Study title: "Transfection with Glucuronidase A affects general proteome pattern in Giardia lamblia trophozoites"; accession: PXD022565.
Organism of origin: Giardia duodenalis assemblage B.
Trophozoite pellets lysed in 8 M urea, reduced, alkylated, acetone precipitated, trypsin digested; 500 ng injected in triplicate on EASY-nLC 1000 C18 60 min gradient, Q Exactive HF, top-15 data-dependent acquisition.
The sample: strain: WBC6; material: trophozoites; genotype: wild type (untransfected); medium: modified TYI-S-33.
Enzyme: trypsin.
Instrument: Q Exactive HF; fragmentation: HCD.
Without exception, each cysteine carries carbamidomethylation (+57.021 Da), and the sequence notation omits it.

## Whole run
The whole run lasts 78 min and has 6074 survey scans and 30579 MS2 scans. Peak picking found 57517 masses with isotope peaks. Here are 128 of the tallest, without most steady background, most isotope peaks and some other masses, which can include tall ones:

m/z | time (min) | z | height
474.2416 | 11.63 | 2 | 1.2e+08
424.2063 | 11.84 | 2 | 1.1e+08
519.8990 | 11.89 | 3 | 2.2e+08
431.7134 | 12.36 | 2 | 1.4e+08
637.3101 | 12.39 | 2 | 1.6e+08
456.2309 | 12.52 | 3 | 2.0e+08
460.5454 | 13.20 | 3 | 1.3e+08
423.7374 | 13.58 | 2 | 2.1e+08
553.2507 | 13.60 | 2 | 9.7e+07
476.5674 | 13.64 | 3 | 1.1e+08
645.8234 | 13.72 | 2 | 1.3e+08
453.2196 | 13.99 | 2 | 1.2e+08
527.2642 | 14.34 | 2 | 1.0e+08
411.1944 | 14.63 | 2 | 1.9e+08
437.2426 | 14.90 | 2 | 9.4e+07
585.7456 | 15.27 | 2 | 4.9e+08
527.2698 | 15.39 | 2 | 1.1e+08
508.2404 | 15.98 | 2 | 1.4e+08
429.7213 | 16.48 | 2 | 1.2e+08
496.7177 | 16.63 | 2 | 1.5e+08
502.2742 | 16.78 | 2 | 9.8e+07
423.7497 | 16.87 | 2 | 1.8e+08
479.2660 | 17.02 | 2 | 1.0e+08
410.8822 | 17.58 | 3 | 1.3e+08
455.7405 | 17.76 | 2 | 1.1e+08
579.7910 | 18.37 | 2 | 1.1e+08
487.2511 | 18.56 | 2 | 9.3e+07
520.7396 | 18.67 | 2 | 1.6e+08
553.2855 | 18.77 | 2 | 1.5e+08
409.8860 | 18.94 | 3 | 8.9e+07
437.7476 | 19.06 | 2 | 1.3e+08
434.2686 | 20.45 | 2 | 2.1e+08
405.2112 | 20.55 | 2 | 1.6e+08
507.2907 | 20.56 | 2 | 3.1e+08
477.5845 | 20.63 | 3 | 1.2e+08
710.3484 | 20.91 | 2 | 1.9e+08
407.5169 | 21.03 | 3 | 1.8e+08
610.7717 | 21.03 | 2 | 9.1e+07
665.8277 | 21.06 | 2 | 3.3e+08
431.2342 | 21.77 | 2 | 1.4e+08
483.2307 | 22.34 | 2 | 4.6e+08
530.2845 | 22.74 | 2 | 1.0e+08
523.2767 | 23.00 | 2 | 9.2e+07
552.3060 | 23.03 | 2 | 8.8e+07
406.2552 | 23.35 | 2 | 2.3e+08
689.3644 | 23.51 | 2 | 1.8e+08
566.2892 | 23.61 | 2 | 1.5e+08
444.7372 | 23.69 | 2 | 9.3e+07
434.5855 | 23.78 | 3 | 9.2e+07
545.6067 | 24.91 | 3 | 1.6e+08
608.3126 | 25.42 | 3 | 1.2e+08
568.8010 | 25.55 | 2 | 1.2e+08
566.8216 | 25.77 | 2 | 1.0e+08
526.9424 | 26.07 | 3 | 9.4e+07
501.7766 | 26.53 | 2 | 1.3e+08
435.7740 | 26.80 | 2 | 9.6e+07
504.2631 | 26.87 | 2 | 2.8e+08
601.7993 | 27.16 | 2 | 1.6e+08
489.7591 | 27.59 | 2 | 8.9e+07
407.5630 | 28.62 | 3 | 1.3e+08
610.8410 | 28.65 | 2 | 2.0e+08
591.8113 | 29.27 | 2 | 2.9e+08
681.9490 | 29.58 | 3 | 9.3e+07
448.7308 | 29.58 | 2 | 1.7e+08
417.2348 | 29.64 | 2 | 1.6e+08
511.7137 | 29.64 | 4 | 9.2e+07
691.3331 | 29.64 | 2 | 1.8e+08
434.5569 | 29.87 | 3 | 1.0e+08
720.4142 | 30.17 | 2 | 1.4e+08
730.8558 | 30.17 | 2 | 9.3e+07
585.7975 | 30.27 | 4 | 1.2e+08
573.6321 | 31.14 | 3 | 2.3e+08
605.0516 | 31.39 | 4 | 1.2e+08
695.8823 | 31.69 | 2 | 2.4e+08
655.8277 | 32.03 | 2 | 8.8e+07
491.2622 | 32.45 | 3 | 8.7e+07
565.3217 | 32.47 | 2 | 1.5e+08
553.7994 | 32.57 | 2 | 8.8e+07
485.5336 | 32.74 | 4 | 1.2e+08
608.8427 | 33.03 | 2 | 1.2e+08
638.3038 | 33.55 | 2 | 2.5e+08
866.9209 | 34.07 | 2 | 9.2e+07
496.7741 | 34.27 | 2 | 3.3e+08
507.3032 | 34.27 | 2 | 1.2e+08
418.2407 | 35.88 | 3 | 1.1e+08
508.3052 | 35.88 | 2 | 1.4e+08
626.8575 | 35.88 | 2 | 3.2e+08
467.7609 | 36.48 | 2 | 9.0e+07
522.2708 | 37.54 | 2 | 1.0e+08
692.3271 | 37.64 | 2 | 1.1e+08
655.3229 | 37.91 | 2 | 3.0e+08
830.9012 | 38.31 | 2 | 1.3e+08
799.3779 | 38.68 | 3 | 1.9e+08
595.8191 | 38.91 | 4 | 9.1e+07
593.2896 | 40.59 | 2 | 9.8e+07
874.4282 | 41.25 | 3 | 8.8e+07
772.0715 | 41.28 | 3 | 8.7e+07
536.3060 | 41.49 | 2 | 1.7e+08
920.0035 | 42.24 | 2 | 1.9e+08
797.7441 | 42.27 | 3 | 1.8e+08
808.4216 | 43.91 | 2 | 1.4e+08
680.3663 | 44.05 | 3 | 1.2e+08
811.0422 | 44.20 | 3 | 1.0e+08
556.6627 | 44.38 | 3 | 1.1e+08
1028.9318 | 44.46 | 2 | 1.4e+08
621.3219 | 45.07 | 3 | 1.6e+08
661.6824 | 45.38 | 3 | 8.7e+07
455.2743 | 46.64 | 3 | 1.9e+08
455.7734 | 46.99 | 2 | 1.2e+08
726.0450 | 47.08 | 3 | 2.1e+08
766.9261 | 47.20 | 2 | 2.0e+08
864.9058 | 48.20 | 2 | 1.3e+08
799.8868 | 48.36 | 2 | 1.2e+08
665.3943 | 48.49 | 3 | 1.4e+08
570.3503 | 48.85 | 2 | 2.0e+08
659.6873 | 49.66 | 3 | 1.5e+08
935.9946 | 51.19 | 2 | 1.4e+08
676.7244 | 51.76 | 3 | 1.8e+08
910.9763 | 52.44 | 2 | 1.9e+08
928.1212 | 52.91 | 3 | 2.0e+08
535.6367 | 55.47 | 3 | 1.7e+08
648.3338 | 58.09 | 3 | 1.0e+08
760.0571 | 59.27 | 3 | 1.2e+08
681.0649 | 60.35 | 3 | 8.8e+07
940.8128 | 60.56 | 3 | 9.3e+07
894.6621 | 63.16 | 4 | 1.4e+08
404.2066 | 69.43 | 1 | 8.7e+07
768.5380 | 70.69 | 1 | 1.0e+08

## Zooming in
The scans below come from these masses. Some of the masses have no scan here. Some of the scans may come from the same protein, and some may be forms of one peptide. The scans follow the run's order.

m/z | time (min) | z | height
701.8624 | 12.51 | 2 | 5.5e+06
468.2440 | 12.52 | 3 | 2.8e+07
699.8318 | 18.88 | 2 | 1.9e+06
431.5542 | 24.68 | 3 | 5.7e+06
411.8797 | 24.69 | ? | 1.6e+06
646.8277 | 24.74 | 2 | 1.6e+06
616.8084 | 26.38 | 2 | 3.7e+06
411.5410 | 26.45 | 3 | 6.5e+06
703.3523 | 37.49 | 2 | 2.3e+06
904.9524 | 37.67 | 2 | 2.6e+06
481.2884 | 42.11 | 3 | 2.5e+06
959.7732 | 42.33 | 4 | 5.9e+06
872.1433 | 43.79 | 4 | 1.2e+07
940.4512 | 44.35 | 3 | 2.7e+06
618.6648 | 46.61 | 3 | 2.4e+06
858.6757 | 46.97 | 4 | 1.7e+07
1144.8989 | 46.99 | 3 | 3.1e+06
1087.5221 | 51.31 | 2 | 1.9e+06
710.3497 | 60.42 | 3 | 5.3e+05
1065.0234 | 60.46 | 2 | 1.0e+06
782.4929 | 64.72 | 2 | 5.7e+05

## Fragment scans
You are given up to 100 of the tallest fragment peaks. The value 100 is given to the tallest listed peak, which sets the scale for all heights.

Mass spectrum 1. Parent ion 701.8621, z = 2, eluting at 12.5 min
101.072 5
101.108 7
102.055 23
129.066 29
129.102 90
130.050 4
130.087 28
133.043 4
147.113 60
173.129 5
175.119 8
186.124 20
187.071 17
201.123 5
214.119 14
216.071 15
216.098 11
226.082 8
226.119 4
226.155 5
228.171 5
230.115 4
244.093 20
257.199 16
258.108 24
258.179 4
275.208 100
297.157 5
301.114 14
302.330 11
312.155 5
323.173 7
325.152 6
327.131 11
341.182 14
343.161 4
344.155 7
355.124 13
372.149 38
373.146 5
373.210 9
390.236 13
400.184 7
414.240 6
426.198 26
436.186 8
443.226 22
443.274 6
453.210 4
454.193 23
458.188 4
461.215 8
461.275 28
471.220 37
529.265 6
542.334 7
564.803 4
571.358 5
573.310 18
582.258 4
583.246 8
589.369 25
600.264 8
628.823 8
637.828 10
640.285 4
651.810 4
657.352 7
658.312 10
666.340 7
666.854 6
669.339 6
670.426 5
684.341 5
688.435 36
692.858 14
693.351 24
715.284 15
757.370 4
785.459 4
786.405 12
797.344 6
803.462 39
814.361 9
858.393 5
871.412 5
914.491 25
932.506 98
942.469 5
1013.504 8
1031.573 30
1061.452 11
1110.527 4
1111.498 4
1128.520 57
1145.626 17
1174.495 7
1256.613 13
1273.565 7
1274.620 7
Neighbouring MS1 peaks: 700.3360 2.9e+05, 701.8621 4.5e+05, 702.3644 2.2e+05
Peptide: AGENVEDVKADKK, confident, 99%
Matched peaks: y1 (147.113), y2 (275.208), y3 (390.236), y4 (461.275), y5 (589.369), y6 (688.435), y7 (803.462), y8 (932.506), y9 (1031.573), y10 (1145.626), y10++ (573.310), y11++ (637.828), y12++ (666.340), b2 (129.066), b3 (258.108), b4 (372.149), b5 (471.220), b6 (600.264), b7 (715.284), b8 (814.361), b10 (1013.504), b11 (1128.520), b12 (1256.613), y1-H2O (129.102), y1-NH3 (130.087), y2-H2O (257.199), y2-NH3 (258.179), y3-NH3 (373.210), y5-H2O (571.358), y6-H2O (670.426), y7-H2O (785.459), y8-H2O (914.491), y10-NH3++ (564.803), y11-H2O++ (628.823), b4-NH3 (355.124), b5-H2O (453.210), b5-NH3 (454.193), b6-H2O (582.258), b6-NH3 (583.246), b8-NH3 (797.344), b11-NH3 (1111.498), a2 (101.072), a3 (230.115), a4 (344.155), a5 (443.226), p-H2O++ (692.858), p-NH3++ (693.351), internal NV-CO (186.124), internal GE (187.071), internal NV (214.119), internal EN-CO (216.098), internal EN-H2O (226.082), internal VK (228.171), internal EN (244.093), internal GEN (301.114), internal ENV-H2O (325.152), internal ENV (343.161), internal GENV (400.184), internal NVED (458.188), Imm-K (101.108), Imm-E (102.055)

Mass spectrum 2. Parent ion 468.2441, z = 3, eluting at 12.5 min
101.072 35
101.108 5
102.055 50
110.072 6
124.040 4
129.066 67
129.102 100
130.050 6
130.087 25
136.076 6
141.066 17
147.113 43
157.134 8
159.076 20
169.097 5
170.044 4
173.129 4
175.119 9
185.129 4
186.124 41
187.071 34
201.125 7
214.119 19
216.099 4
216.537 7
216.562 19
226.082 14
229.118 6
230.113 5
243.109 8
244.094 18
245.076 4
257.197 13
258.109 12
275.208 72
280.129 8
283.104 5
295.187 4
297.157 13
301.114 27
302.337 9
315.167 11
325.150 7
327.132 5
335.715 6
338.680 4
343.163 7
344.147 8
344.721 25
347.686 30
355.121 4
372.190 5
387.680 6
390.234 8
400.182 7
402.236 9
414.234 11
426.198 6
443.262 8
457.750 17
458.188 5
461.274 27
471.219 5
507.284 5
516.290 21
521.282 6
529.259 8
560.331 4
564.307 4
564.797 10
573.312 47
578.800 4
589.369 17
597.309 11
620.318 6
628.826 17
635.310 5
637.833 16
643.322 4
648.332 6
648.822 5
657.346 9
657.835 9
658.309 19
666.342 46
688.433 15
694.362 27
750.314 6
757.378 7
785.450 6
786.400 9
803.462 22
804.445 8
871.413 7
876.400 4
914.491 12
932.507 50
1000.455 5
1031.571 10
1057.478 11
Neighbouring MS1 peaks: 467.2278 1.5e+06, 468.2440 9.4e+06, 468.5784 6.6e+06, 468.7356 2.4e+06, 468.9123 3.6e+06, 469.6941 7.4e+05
The same neutral mass as scan 1, in a different charge state and at about the same time. The peaks in common include scan 1's y5, y6, y7, y8, y9, y10++, y11++ and y12++.
Peptide: AGENVEDVKADKK, confident, 99%
Matched peaks: y1 (147.113), y2 (275.208), y3 (390.234), y4 (461.274), y5 (589.369), y5++ (295.187), y6 (688.433), y6++ (344.721), y7 (803.462), y7++ (402.236), y8 (932.507), y9 (1031.571), y9++ (516.290), y10++ (573.312), y11++ (637.833), y12++ (666.342), b2 (129.066), b3 (258.109), b5 (471.219), y1-H2O (129.102), y1-NH3 (130.087), y2-H2O (257.197), y4-H2O (443.262), y6-H2O++ (335.715), y7-H2O (785.450), y8-H2O (914.491), y8-H2O++ (457.750), y9-H2O++ (507.284), y10-H2O++ (564.307), y10-NH3++ (564.797), y11-H2O++ (628.826), y12-H2O++ (657.346), y12-NH3++ (657.835), b4-NH3 (355.121), a2 (101.072), a3 (230.113), internal GE-CO (159.076), internal NV-CO (186.124), internal GE (187.071), internal VE-CO (201.125), internal NV (214.119), internal EN-CO (216.099), internal EN-H2O (226.082), internal VE (229.118), internal EN (244.094), internal ED (245.076), internal GEN-H2O (283.104), internal GEN (301.114), internal KAD (315.167), internal ENV-H2O (325.150), internal ENV (343.163), internal VED (344.147), internal GENV (400.182), internal DVKA (414.234), internal NVED (458.188), Imm-K (101.108), Imm-E (102.055)

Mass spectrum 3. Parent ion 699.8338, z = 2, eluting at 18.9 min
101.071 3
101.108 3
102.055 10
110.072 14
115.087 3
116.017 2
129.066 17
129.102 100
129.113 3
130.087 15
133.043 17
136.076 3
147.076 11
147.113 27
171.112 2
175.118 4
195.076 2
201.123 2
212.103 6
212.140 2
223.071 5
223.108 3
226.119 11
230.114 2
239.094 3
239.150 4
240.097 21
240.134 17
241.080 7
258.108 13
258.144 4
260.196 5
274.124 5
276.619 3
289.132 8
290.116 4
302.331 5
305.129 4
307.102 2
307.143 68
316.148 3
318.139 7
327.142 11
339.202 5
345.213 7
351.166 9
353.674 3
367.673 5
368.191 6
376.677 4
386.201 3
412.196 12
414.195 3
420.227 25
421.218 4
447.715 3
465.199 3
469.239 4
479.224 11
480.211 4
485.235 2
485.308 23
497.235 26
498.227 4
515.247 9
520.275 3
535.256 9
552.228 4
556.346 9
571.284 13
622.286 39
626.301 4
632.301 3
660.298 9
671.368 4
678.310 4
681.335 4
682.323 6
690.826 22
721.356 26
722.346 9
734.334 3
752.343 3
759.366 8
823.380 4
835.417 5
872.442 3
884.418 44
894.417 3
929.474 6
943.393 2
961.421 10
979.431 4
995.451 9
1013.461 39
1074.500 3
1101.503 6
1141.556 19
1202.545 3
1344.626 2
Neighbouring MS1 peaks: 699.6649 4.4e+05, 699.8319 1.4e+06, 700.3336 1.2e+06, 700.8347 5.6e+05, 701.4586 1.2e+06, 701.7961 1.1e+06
Peptide: EQKEYVSDICK, confident, 99%
Matched peaks: y1 (147.113), y2 (307.143), y3 (420.227), y4 (535.256), y5 (622.286), y6 (721.356), y7 (884.418), y8 (1013.461), y9 (1141.556), y9++ (571.284), b2 (258.108), b3 (386.201), b4 (515.247), b5 (678.310), b8 (979.431), y1-H2O (129.102), y1-NH3 (130.087), y2-H2O (289.132), y2-NH3 (290.116), y8-H2O (995.451), y10-H2O++ (626.301), b2-H2O (240.097), b2-NH3 (241.080), b3-H2O (368.191), b4-H2O (497.235), b5-H2O (660.298), b6-H2O (759.366), b8-H2O (961.421), a1 (102.055), a2 (230.114), p-H2O++ (690.826), internal KE-H2O (240.134), internal KE (258.144), internal IC (274.124), internal SDI (316.148), internal YVSD (465.199), internal KEYV (520.275), Imm-Q (101.071), Imm-K (101.108), Imm-C(cam) (133.043), Imm-Y (136.076)
Probably co-isolated: HYNHTVAATGDGSNDAPQLK/3 at m/z 699.33, with y2 (260.196), y4 (485.308), b4 (552.228), y5 (556.346), y6 (671.368), b6 (752.343), b7 (823.380), y8 (872.442), b8 (894.417), y9 (929.474)

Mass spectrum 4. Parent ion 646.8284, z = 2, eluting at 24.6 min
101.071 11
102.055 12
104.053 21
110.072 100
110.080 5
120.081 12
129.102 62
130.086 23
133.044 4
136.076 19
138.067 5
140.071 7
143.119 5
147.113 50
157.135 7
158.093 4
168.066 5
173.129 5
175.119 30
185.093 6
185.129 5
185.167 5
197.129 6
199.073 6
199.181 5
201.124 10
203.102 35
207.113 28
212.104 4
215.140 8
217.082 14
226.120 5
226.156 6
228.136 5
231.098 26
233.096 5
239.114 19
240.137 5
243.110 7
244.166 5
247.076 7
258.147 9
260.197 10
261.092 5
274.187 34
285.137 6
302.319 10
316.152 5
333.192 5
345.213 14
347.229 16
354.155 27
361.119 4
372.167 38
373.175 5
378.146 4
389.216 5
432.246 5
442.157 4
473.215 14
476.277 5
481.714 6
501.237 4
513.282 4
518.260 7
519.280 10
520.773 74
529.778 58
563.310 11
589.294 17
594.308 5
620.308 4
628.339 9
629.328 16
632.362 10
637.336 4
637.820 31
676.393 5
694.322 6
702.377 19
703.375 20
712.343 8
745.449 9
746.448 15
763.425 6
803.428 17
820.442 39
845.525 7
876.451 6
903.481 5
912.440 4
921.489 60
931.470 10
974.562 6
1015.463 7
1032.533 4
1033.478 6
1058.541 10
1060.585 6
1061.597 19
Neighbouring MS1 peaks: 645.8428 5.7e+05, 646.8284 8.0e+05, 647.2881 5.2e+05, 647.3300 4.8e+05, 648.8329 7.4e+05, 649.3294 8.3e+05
Peptide: SFHTGSISESLK, confident, 99%
Matched peaks: y1 (147.113), y2 (260.197), y3 (347.229), y4 (476.277), y6 (676.393), y7 (763.425), y8 (820.442), y9 (921.489), y10 (1058.541), y10++ (529.778), b3 (372.167), b4 (473.215), y1-H2O (129.102), y1-NH3 (130.086), y9-H2O (903.481), y10-H2O++ (520.773), y11-H2O++ (594.308), b3-H2O (354.155), b7-H2O (712.343), a2 (207.113), p-H2O++ (637.820), internal SI-CO (173.129), internal SE-H2O (199.073), internal SI (201.124), internal SE (217.082), internal HT (239.114), internal GSI-H2O (240.137), internal GSI (258.147), internal FH (285.137), Imm-E (102.055), Imm-H (110.072), Imm-F (120.081)
Probably co-isolated: MDNQTLAEDVR/2 at m/z 646.30, with y1 (175.119), b2 (247.076), y2 (274.187), b3 (361.119), y3 (389.216), y4 (518.260), y5 (589.294), y6 (702.377), y7 (803.428)

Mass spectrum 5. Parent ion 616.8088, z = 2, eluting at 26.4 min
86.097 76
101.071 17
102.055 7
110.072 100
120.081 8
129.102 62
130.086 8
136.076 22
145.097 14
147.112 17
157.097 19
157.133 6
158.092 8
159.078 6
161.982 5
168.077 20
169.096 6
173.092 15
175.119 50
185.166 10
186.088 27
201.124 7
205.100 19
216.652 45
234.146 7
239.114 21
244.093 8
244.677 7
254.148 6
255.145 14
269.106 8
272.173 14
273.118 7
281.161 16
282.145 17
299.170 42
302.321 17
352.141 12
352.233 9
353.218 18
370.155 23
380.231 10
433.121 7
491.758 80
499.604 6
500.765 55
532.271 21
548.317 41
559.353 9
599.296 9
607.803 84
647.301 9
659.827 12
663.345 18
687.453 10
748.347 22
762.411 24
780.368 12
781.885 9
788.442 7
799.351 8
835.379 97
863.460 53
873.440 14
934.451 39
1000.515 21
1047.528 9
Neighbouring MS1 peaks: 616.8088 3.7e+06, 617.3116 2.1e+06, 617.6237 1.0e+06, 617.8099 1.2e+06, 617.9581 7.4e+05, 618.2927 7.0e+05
Peptide: QGLVSTDEIDR, confident, 99%
Matched peaks: y1 (175.119), y4 (532.271), y5 (647.301), y6 (748.347), y7 (835.379), y8 (934.451), y9 (1047.528), b2 (186.088), b3 (299.170), y2-NH3 (273.118), b2-H2O (168.077), b3-H2O (281.161), b3-NH3 (282.145), b4-H2O (380.231), a1 (101.071), a2 (158.092), p-H2O++ (607.803), Imm-L/I (86.097), Imm-E (102.055)

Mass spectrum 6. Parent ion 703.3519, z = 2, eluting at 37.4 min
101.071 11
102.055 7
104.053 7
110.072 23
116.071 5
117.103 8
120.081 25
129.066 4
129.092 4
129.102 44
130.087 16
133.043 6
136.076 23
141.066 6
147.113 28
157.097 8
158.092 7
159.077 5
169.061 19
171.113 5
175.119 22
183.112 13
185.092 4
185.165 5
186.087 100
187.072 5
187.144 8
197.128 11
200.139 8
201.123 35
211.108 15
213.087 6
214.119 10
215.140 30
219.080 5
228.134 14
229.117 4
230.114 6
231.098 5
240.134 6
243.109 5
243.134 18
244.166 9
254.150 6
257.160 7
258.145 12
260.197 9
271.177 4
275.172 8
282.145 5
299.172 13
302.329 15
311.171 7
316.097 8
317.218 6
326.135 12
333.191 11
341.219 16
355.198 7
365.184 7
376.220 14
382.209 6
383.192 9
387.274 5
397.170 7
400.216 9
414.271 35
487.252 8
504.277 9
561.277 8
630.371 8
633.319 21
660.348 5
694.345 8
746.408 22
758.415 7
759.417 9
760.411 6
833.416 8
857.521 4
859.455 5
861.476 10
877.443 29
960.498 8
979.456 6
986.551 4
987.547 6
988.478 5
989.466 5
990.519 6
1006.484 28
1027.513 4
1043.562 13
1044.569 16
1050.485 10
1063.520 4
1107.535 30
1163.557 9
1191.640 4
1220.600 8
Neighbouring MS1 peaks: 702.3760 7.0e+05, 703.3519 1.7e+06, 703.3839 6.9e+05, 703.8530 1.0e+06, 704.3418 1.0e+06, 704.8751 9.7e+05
Peptide: ANLTEMLEQTQK, confident, 99%
Matched peaks: y1 (147.113), y2 (275.172), y3 (376.220), y4 (504.277), y5 (633.319), y6 (746.408), y7 (877.443), y8 (1006.484), y9 (1107.535), b2 (186.087), b3 (299.172), b4 (400.216), y1-H2O (129.102), y1-NH3 (130.087), y2-H2O (257.160), y2-NH3 (258.145), y4-NH3 (487.252), y8-H2O (988.478), y8-NH3 (989.466), b2-NH3 (169.061), b3-NH3 (282.145), b4-H2O (382.209), b4-NH3 (383.192), a2 (158.092), a3 (271.177), p-H2O++ (694.345), Imm-Q (101.071), Imm-E (102.055), Imm-M (104.053)

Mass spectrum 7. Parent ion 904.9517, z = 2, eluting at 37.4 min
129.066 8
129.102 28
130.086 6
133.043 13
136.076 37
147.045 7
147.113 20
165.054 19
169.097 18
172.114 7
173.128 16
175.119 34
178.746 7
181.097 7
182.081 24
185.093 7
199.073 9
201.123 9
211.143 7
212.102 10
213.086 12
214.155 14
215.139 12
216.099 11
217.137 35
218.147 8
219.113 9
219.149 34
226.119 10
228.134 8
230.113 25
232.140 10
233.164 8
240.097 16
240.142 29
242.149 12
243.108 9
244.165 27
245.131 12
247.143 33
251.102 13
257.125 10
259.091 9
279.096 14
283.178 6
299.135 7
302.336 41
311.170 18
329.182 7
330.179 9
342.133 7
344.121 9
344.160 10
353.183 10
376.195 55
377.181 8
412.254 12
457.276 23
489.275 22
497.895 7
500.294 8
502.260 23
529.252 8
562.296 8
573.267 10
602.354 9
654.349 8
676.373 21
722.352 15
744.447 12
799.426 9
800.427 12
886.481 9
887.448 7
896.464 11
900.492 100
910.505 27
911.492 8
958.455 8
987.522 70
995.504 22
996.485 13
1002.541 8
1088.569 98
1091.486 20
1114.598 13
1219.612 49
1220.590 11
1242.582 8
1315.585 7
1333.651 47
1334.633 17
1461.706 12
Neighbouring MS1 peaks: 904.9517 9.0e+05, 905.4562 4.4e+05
Peptide: VFTQNMTSPSNLIGSGR, confident, 99%
Matched peaks: y1 (175.119), y2 (232.140), y4 (376.195), y5 (489.275), y6 (602.354), y9 (900.492), y10 (987.522), y11 (1088.569), y12 (1219.612), y13 (1333.651), y14 (1461.706), b2 (247.143), y14-H2O++ (722.352), b3-H2O (330.179), b5-NH3 (573.267), a2 (219.149), internal PSN (299.135), internal FTQ (377.181)

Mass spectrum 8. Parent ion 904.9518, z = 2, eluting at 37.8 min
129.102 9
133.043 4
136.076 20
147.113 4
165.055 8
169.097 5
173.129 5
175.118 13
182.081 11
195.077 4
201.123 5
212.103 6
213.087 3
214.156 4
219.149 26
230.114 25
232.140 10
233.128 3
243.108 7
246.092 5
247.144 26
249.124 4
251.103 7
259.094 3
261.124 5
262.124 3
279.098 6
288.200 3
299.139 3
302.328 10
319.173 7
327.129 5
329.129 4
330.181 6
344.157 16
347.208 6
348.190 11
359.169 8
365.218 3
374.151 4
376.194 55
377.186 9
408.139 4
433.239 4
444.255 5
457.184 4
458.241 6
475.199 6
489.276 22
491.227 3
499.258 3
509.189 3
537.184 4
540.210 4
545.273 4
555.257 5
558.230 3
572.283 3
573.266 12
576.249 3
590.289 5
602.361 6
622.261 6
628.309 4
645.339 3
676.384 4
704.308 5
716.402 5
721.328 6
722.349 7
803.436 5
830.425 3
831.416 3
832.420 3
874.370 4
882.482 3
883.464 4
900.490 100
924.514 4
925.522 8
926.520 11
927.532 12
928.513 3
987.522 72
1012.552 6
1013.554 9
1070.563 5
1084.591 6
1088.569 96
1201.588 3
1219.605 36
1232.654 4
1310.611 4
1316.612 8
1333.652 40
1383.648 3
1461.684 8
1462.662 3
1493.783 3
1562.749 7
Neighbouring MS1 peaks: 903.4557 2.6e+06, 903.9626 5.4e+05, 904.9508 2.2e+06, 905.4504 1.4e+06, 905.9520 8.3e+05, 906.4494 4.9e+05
Same precursor as scan 7 and at about the same time. The peaks in common include scan 7's y4, y5, y6, y9, y10, y11, y12 and y13.
Peptide: VFTQNMTSPSNLIGSGR, confident, 99%
Matched peaks: y1 (175.118), y2 (232.140), y3 (319.173), y4 (376.194), y5 (489.276), y6 (602.361), y7 (716.402), y8 (803.436), y9 (900.490), y10 (987.522), y11 (1088.569), y12 (1219.605), y13 (1333.652), y15 (1562.749), b2 (247.144), b3 (348.190), b5 (590.289), b6 (721.328), y4-NH3 (359.169), y9-H2O (882.482), y9-NH3 (883.464), y11-H2O (1070.563), y12-H2O (1201.588), y13-NH3 (1316.612), y14-H2O++ (722.349), b3-H2O (330.181), b4-H2O (458.241), b5-H2O (572.283), b5-NH3 (573.266), b6-NH3 (704.308), a2 (219.149), internal TQ-H2O (212.103), internal TQ (230.114), internal QN (243.108), internal NM (246.092), internal FT (249.124), internal TQN (344.157), internal QNM (374.151), internal TQNM (475.199), internal FTQN (491.227)

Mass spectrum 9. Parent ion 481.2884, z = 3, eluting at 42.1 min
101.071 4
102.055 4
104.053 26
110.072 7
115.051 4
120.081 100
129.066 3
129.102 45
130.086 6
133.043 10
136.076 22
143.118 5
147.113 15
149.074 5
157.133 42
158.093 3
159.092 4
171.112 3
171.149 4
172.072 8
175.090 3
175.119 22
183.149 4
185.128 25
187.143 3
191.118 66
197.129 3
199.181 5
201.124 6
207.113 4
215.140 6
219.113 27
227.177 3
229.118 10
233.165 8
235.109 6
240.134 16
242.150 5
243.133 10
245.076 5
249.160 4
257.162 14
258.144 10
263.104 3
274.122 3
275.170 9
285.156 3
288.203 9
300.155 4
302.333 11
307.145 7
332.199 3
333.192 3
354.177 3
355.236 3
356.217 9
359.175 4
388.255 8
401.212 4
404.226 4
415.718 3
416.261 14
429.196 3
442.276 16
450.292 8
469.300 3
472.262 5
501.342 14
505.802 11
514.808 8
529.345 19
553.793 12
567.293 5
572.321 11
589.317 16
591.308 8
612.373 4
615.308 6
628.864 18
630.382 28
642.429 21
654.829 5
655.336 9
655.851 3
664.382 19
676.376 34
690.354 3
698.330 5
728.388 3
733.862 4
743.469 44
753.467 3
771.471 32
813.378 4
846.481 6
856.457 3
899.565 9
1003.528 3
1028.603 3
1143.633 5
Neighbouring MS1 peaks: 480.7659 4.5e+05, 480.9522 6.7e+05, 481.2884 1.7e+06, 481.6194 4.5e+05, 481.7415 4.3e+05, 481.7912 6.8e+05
Peptide: LALDEKELLQLR at M+1, confident, 99%
Matched peaks: y1 (175.119), y2 (288.203), y3 (416.261), y4 (529.345), y5 (642.429), y6 (771.471), y7 (899.565), y7++ (450.292), y8 (1028.603), y8++ (514.808), y9 (1143.633), y9++ (572.321), y10++ (628.864), y11++ (664.382), b2 (185.128), y1-NH3 (158.093), y6-H2O (753.467), y8-H2O++ (505.802), a2 (157.133), internal ALD (300.155), internal LLQ (355.236), internal ELL (356.217), internal ALDE (429.196), Imm-Q (101.071), Imm-E (102.055)

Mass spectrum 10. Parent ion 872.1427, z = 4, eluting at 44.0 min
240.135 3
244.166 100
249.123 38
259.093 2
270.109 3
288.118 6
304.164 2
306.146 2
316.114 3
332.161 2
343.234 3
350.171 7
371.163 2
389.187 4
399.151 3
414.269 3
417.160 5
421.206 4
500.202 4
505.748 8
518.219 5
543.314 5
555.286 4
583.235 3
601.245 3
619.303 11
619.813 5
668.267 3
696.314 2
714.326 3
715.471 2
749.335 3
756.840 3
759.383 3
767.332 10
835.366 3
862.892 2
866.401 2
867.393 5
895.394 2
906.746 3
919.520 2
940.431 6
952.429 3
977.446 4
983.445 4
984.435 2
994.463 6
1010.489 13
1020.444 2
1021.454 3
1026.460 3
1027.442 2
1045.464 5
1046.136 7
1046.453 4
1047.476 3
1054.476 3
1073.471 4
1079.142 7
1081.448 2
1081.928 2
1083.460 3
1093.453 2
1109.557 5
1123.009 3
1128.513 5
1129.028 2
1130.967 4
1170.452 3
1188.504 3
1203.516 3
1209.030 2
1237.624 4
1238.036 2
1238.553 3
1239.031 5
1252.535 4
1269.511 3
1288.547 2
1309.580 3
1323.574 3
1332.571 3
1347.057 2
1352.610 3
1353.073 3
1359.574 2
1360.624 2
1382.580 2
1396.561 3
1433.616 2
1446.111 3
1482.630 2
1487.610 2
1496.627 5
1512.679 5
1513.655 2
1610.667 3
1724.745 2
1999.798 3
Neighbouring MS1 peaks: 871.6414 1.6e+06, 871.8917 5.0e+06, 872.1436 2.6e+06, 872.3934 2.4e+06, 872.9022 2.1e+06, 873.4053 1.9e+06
Peptide: none found

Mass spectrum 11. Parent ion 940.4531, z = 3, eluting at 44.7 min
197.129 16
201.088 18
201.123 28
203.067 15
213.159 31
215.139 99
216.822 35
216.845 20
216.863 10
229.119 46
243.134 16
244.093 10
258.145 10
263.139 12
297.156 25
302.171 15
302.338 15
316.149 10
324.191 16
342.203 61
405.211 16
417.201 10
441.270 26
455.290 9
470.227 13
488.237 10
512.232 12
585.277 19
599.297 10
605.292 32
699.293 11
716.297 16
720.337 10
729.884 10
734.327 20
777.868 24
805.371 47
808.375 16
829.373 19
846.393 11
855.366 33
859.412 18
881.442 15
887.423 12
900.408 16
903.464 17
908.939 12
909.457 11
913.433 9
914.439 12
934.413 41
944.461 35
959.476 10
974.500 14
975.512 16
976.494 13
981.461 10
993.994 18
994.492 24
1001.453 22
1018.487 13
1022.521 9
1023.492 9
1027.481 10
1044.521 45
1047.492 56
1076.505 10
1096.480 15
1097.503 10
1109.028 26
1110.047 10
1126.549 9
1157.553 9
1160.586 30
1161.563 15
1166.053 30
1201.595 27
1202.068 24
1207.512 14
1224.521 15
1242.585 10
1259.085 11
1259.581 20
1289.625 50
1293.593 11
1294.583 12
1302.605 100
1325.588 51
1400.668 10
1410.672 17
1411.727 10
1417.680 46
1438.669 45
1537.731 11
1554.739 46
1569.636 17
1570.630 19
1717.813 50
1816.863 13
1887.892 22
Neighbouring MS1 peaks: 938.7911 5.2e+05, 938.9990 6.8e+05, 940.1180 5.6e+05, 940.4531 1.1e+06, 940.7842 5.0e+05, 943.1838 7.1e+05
Peptide: TLSDANETVAVYHQEIIEAEAETER at M+1, confident, 99%
Matched peaks: y3 (405.211), y5 (605.292), y6 (734.327), y7 (805.371), y8 (934.413), y9 (1047.492), y10 (1160.586), y11 (1289.625), y12 (1417.680), y13 (1554.739), y13++ (777.868), y14 (1717.813), y14++ (859.412), y15 (1816.863), y15++ (908.939), y16 (1887.892), y16++ (944.461), y17++ (993.994), y18++ (1044.521), y19++ (1109.028), y20++ (1166.053), y21++ (1201.595), y22++ (1259.085), y23++ (1302.605), b2 (215.139), b3 (302.171), b4 (417.201), b5 (488.237), y12-NH3 (1400.668), y13-NH3 (1537.731), y15-NH3++ (900.408), y20-NH3++ (1157.553), y23-H2O++ (1293.593), b2-H2O (197.129), b5-H2O (470.227), b9-H2O (913.433), internal EA (201.088), internal LS (201.123), internal SD (203.067), internal EI (243.134), internal NE (244.093), internal VY (263.139), internal LSD (316.149), b9-H2O isotope (914.439), y17++ isotope (994.492), y22++ isotope (1259.581)

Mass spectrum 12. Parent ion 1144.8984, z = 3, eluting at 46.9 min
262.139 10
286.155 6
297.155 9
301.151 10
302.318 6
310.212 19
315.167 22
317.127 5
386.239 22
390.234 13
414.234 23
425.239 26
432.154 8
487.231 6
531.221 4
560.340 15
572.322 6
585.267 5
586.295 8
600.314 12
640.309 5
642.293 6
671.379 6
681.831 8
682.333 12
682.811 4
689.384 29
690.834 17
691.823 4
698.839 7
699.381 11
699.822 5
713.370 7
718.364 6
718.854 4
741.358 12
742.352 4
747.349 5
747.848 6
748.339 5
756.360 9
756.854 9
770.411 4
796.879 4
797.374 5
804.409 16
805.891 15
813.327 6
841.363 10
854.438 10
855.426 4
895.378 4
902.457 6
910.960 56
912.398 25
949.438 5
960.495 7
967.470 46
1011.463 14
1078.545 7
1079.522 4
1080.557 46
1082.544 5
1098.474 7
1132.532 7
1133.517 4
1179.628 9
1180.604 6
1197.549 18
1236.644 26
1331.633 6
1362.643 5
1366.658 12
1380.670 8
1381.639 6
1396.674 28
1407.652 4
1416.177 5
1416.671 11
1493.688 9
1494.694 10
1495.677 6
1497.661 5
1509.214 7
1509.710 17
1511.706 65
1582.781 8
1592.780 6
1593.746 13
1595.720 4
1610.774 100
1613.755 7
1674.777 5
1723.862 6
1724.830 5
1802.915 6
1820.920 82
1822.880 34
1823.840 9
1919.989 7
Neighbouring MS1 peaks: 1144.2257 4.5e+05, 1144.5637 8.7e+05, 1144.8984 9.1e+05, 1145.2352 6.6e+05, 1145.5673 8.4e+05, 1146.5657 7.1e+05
Peptide: ISNVWVAGNHSNTMVPIVDCGVIYDEGLKDK at M+2, confident, 98%
Matched peaks: y2 (262.139), y3 (390.234), y5 (560.340), y6 (689.384), y7 (804.409), y8 (967.470), y9 (1080.557), y10 (1179.628), y11 (1236.644), y12 (1396.674), y12++ (698.839), y15 (1723.862), y25++ (1366.658), y26++ (1416.177), y27++ (1509.214), b3 (315.167), b4 (414.234), b5 (600.314), b6 (699.381), b7 (770.411), b10 (1078.545), b12++ (640.309), b13 (1380.670), b13++ (690.834), b14 (1511.706), b14++ (756.360), b15 (1610.774), b15++ (805.891), b17 (1820.920), b17++ (910.960), b18 (1919.989), b18++ (960.495), y6-H2O (671.379), b3-H2O (297.155), b13-H2O (1362.643), b13-H2O++ (681.831), b14-H2O (1493.688), b14-NH3 (1494.694), b14-H2O++ (747.349), b14-NH3++ (747.848), b15-H2O (1592.780), b15-NH3 (1593.746), b15-H2O++ (796.879), b15-NH3++ (797.374), b17-H2O (1802.915), b17-NH3++ (902.457), a4 (386.239), a5 (572.322), a15 (1582.781), internal VW (286.155), internal SNV (301.151), internal VPI (310.212), internal CGV (317.127), internal PIVD (425.239), internal VDCG (432.154), internal SNVW (487.231), internal PIVDC (585.267), internal PIVDCG (642.293), b13-H2O++ isotope (682.333), y26++ isotope (1416.671), y27++ isotope (1509.710)

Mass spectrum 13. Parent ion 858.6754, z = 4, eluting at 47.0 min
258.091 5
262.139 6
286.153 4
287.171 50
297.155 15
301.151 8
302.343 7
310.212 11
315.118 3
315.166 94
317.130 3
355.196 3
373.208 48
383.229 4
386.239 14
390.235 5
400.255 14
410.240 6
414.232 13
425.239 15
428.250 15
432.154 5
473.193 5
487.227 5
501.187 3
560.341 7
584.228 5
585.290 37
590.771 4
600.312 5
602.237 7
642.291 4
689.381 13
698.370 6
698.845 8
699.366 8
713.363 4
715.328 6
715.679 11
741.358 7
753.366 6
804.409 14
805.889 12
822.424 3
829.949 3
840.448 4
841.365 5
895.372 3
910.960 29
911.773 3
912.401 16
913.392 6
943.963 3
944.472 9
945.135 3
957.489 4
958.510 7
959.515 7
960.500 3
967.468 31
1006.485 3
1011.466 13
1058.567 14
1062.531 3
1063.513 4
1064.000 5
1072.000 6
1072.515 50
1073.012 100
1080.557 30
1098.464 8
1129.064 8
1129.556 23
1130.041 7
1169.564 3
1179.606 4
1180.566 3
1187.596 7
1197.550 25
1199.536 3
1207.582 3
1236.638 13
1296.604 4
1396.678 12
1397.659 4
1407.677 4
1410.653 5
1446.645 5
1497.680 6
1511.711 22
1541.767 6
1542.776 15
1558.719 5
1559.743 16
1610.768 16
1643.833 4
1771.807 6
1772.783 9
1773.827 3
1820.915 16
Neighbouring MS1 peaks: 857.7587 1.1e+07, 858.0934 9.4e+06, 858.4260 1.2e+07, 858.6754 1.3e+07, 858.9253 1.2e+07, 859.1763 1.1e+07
Peptide: ISNVWVAGNHSNTMVPIVDCGVIYDEGLKDK at M+1, fairly confident, 90%
Matched peaks: y2 (262.139), y3 (390.235), y5 (560.341), y6 (689.381), y7 (804.409), y8 (967.468), y9 (1080.557), y11 (1236.638), y12 (1396.678), y12++ (698.845), y26+++ (944.472), y27+++ (1006.485), b3 (315.166), b4 (414.232), b5 (600.312), b14 (1511.711), b15 (1610.768), b15++ (805.889), b17 (1820.915), b17++ (910.960), b18++ (960.500), y3-NH3 (373.208), y9-H2O (1062.531), y26-NH3++ (1407.677), b3-H2O (297.155), a3 (287.171), a4 (386.239), internal VW (286.153), internal SNV (301.151), internal VPI (310.212), internal CGV (317.130), internal PIVD (425.239), internal EGLK (428.250), internal VDCG (432.154), internal SNVW (487.227), internal PIVDCG (642.291)

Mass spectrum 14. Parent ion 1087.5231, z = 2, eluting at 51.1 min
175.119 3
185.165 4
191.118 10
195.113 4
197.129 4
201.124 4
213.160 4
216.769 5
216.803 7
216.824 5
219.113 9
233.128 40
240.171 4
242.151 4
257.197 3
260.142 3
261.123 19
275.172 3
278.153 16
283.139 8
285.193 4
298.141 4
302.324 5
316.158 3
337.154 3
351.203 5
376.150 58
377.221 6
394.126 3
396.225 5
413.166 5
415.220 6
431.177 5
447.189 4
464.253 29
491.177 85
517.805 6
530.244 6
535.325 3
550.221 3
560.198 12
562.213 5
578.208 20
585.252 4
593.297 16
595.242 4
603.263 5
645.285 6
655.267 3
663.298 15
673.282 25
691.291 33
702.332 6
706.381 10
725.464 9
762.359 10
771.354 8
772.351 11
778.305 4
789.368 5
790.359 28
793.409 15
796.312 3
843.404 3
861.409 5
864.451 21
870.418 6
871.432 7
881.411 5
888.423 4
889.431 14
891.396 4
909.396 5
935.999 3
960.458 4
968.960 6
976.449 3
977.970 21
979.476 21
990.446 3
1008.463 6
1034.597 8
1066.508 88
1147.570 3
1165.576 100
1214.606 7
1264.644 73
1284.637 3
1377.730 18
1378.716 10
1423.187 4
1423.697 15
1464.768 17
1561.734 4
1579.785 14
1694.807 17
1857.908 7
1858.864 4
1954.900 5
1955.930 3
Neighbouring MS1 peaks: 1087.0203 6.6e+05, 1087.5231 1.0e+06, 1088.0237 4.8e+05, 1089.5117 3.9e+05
Peptide: no confident match

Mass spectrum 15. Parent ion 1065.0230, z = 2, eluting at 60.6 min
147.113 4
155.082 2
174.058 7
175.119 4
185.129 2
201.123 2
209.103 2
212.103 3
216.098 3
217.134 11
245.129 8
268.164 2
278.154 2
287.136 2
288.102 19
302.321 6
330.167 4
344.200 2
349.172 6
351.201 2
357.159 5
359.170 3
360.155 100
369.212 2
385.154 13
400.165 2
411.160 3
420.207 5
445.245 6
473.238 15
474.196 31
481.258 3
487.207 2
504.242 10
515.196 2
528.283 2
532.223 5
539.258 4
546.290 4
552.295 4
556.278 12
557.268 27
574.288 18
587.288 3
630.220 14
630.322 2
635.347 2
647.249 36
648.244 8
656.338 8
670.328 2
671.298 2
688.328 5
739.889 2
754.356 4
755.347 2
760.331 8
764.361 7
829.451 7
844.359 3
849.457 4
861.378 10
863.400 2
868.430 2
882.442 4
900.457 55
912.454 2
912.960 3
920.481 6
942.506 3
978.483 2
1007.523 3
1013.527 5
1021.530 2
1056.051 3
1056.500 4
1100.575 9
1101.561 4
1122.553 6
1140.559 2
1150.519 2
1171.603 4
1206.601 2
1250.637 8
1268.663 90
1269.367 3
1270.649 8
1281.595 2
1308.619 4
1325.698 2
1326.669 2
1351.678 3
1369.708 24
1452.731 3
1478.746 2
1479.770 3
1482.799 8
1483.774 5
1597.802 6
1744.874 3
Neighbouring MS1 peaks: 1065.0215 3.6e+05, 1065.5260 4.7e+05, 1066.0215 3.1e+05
Peptide: [Acetyl]-MNPFDLTPASIPFVHASDK, confident, 99%
Matched peaks: y1 (147.113), y3 (349.172), y4 (420.207), y5 (557.268), y6 (656.338), y8 (900.457), y9 (1013.527), y10 (1100.575), y11 (1171.603), y12 (1268.663), y13 (1369.708), y14 (1482.799), y15 (1597.802), y16 (1744.874), y18++ (978.483), b1 (174.058), b2 (288.102), b3 (385.154), b4 (532.223), b5 (647.249), b6 (760.331), b7 (861.378), y5-H2O (539.258), y8-H2O (882.442), y12-H2O (1250.637), y17-NH3++ (912.960), b4-NH3 (515.196), b5-NH3 (630.220), b7-NH3 (844.359), b12-H2O (1308.619), a3 (357.159), p-NH3++ (1056.500), internal SI (201.123), internal HA (209.103), internal NP (212.103), internal PF-CO (217.134), internal PF (245.129), internal DLT (330.167), internal NPF (359.170), internal PFD (360.155), internal PASI (369.212), internal HASD (411.160), internal SIPF (445.245), internal PFDL (473.238), internal NPFD (474.196), internal PFVH (481.258), internal PFVHA (552.295), internal PFDLT (574.288)

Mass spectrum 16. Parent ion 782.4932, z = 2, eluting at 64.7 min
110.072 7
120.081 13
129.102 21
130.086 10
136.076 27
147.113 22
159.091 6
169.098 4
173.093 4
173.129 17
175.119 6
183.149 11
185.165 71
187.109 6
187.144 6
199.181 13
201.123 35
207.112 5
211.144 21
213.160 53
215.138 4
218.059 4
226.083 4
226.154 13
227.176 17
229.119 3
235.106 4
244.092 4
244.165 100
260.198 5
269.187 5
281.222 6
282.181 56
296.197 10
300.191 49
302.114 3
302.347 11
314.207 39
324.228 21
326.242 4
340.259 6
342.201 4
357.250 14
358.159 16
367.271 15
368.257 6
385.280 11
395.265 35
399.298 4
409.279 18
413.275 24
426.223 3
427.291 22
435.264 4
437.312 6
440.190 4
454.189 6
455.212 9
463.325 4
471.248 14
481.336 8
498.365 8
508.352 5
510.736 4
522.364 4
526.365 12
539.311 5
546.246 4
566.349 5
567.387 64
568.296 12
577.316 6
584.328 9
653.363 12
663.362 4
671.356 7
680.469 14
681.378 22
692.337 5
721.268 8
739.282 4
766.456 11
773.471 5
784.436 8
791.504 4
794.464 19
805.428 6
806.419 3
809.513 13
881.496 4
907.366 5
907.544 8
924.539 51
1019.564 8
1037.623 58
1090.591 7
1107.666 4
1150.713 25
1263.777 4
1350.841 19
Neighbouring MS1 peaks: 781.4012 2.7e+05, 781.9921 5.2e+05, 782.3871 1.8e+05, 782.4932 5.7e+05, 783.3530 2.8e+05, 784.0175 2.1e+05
Peptide: LVSLLLDELPLLPK at M+1, confident, 99%
Matched peaks: y1 (147.113), y2 (244.165), y3 (357.250), y5 (567.387), y6 (680.469), y7 (809.513), y8 (924.539), y9 (1037.623), y10 (1150.713), b2 (213.160), b3 (300.191), b4 (413.275), b5 (526.365), y1-H2O (129.102), y1-NH3 (130.086), y2-H2O (226.154), y7-H2O (791.504), b3-H2O (282.181), b4-H2O (395.265), b5-H2O (508.352), a2 (185.165), a4 (385.280), a5 (498.365), p-NH3++ (773.471), internal VS-H2O (169.098), internal SL-CO (173.129), internal LP-CO (183.149), internal VS (187.109), internal LL-CO (199.181), internal SL (201.123), internal LP (211.144), internal LL (227.176), internal LD (229.119), internal SLL-H2O (296.197), internal SLL (314.207), internal LPL (324.228), internal LLL (340.259), internal LLD (342.201), internal LDE (358.159), internal SLLL (427.291), internal LPLL (437.312), internal DELP (455.212), internal LLDE (471.248)

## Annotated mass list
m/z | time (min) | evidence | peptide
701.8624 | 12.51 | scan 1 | AGENVEDVKADKK
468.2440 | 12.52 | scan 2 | AGENVEDVKADKK
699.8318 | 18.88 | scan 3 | EQKEYVSDICK
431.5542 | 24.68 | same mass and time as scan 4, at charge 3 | SFHTGSISESLK
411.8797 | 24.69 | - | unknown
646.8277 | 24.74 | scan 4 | SFHTGSISESLK
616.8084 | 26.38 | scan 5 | QGLVSTDEIDR
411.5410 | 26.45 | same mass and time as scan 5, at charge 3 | QGLVSTDEIDR
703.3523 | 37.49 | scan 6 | ANLTEMLEQTQK
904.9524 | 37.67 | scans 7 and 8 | VFTQNMTSPSNLIGSGR
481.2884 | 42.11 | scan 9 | LALDEKELLQLR at M+1
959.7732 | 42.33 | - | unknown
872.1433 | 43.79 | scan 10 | unknown
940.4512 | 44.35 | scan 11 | TLSDANETVAVYHQEIIEAEAETER at M+1
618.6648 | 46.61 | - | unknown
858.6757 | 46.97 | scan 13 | ISNVWVAGNHSNTMVPIVDCGVIYDEGLKDK at M+1
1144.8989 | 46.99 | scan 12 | ISNVWVAGNHSNTMVPIVDCGVIYDEGLKDK at M+2
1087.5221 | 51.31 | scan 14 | unknown
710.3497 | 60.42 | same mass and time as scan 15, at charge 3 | [Acetyl]-MNPFDLTPASIPFVHASDK
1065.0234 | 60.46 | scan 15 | [Acetyl]-MNPFDLTPASIPFVHASDK
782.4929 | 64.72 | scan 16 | LVSLLLDELPLLPK at M+1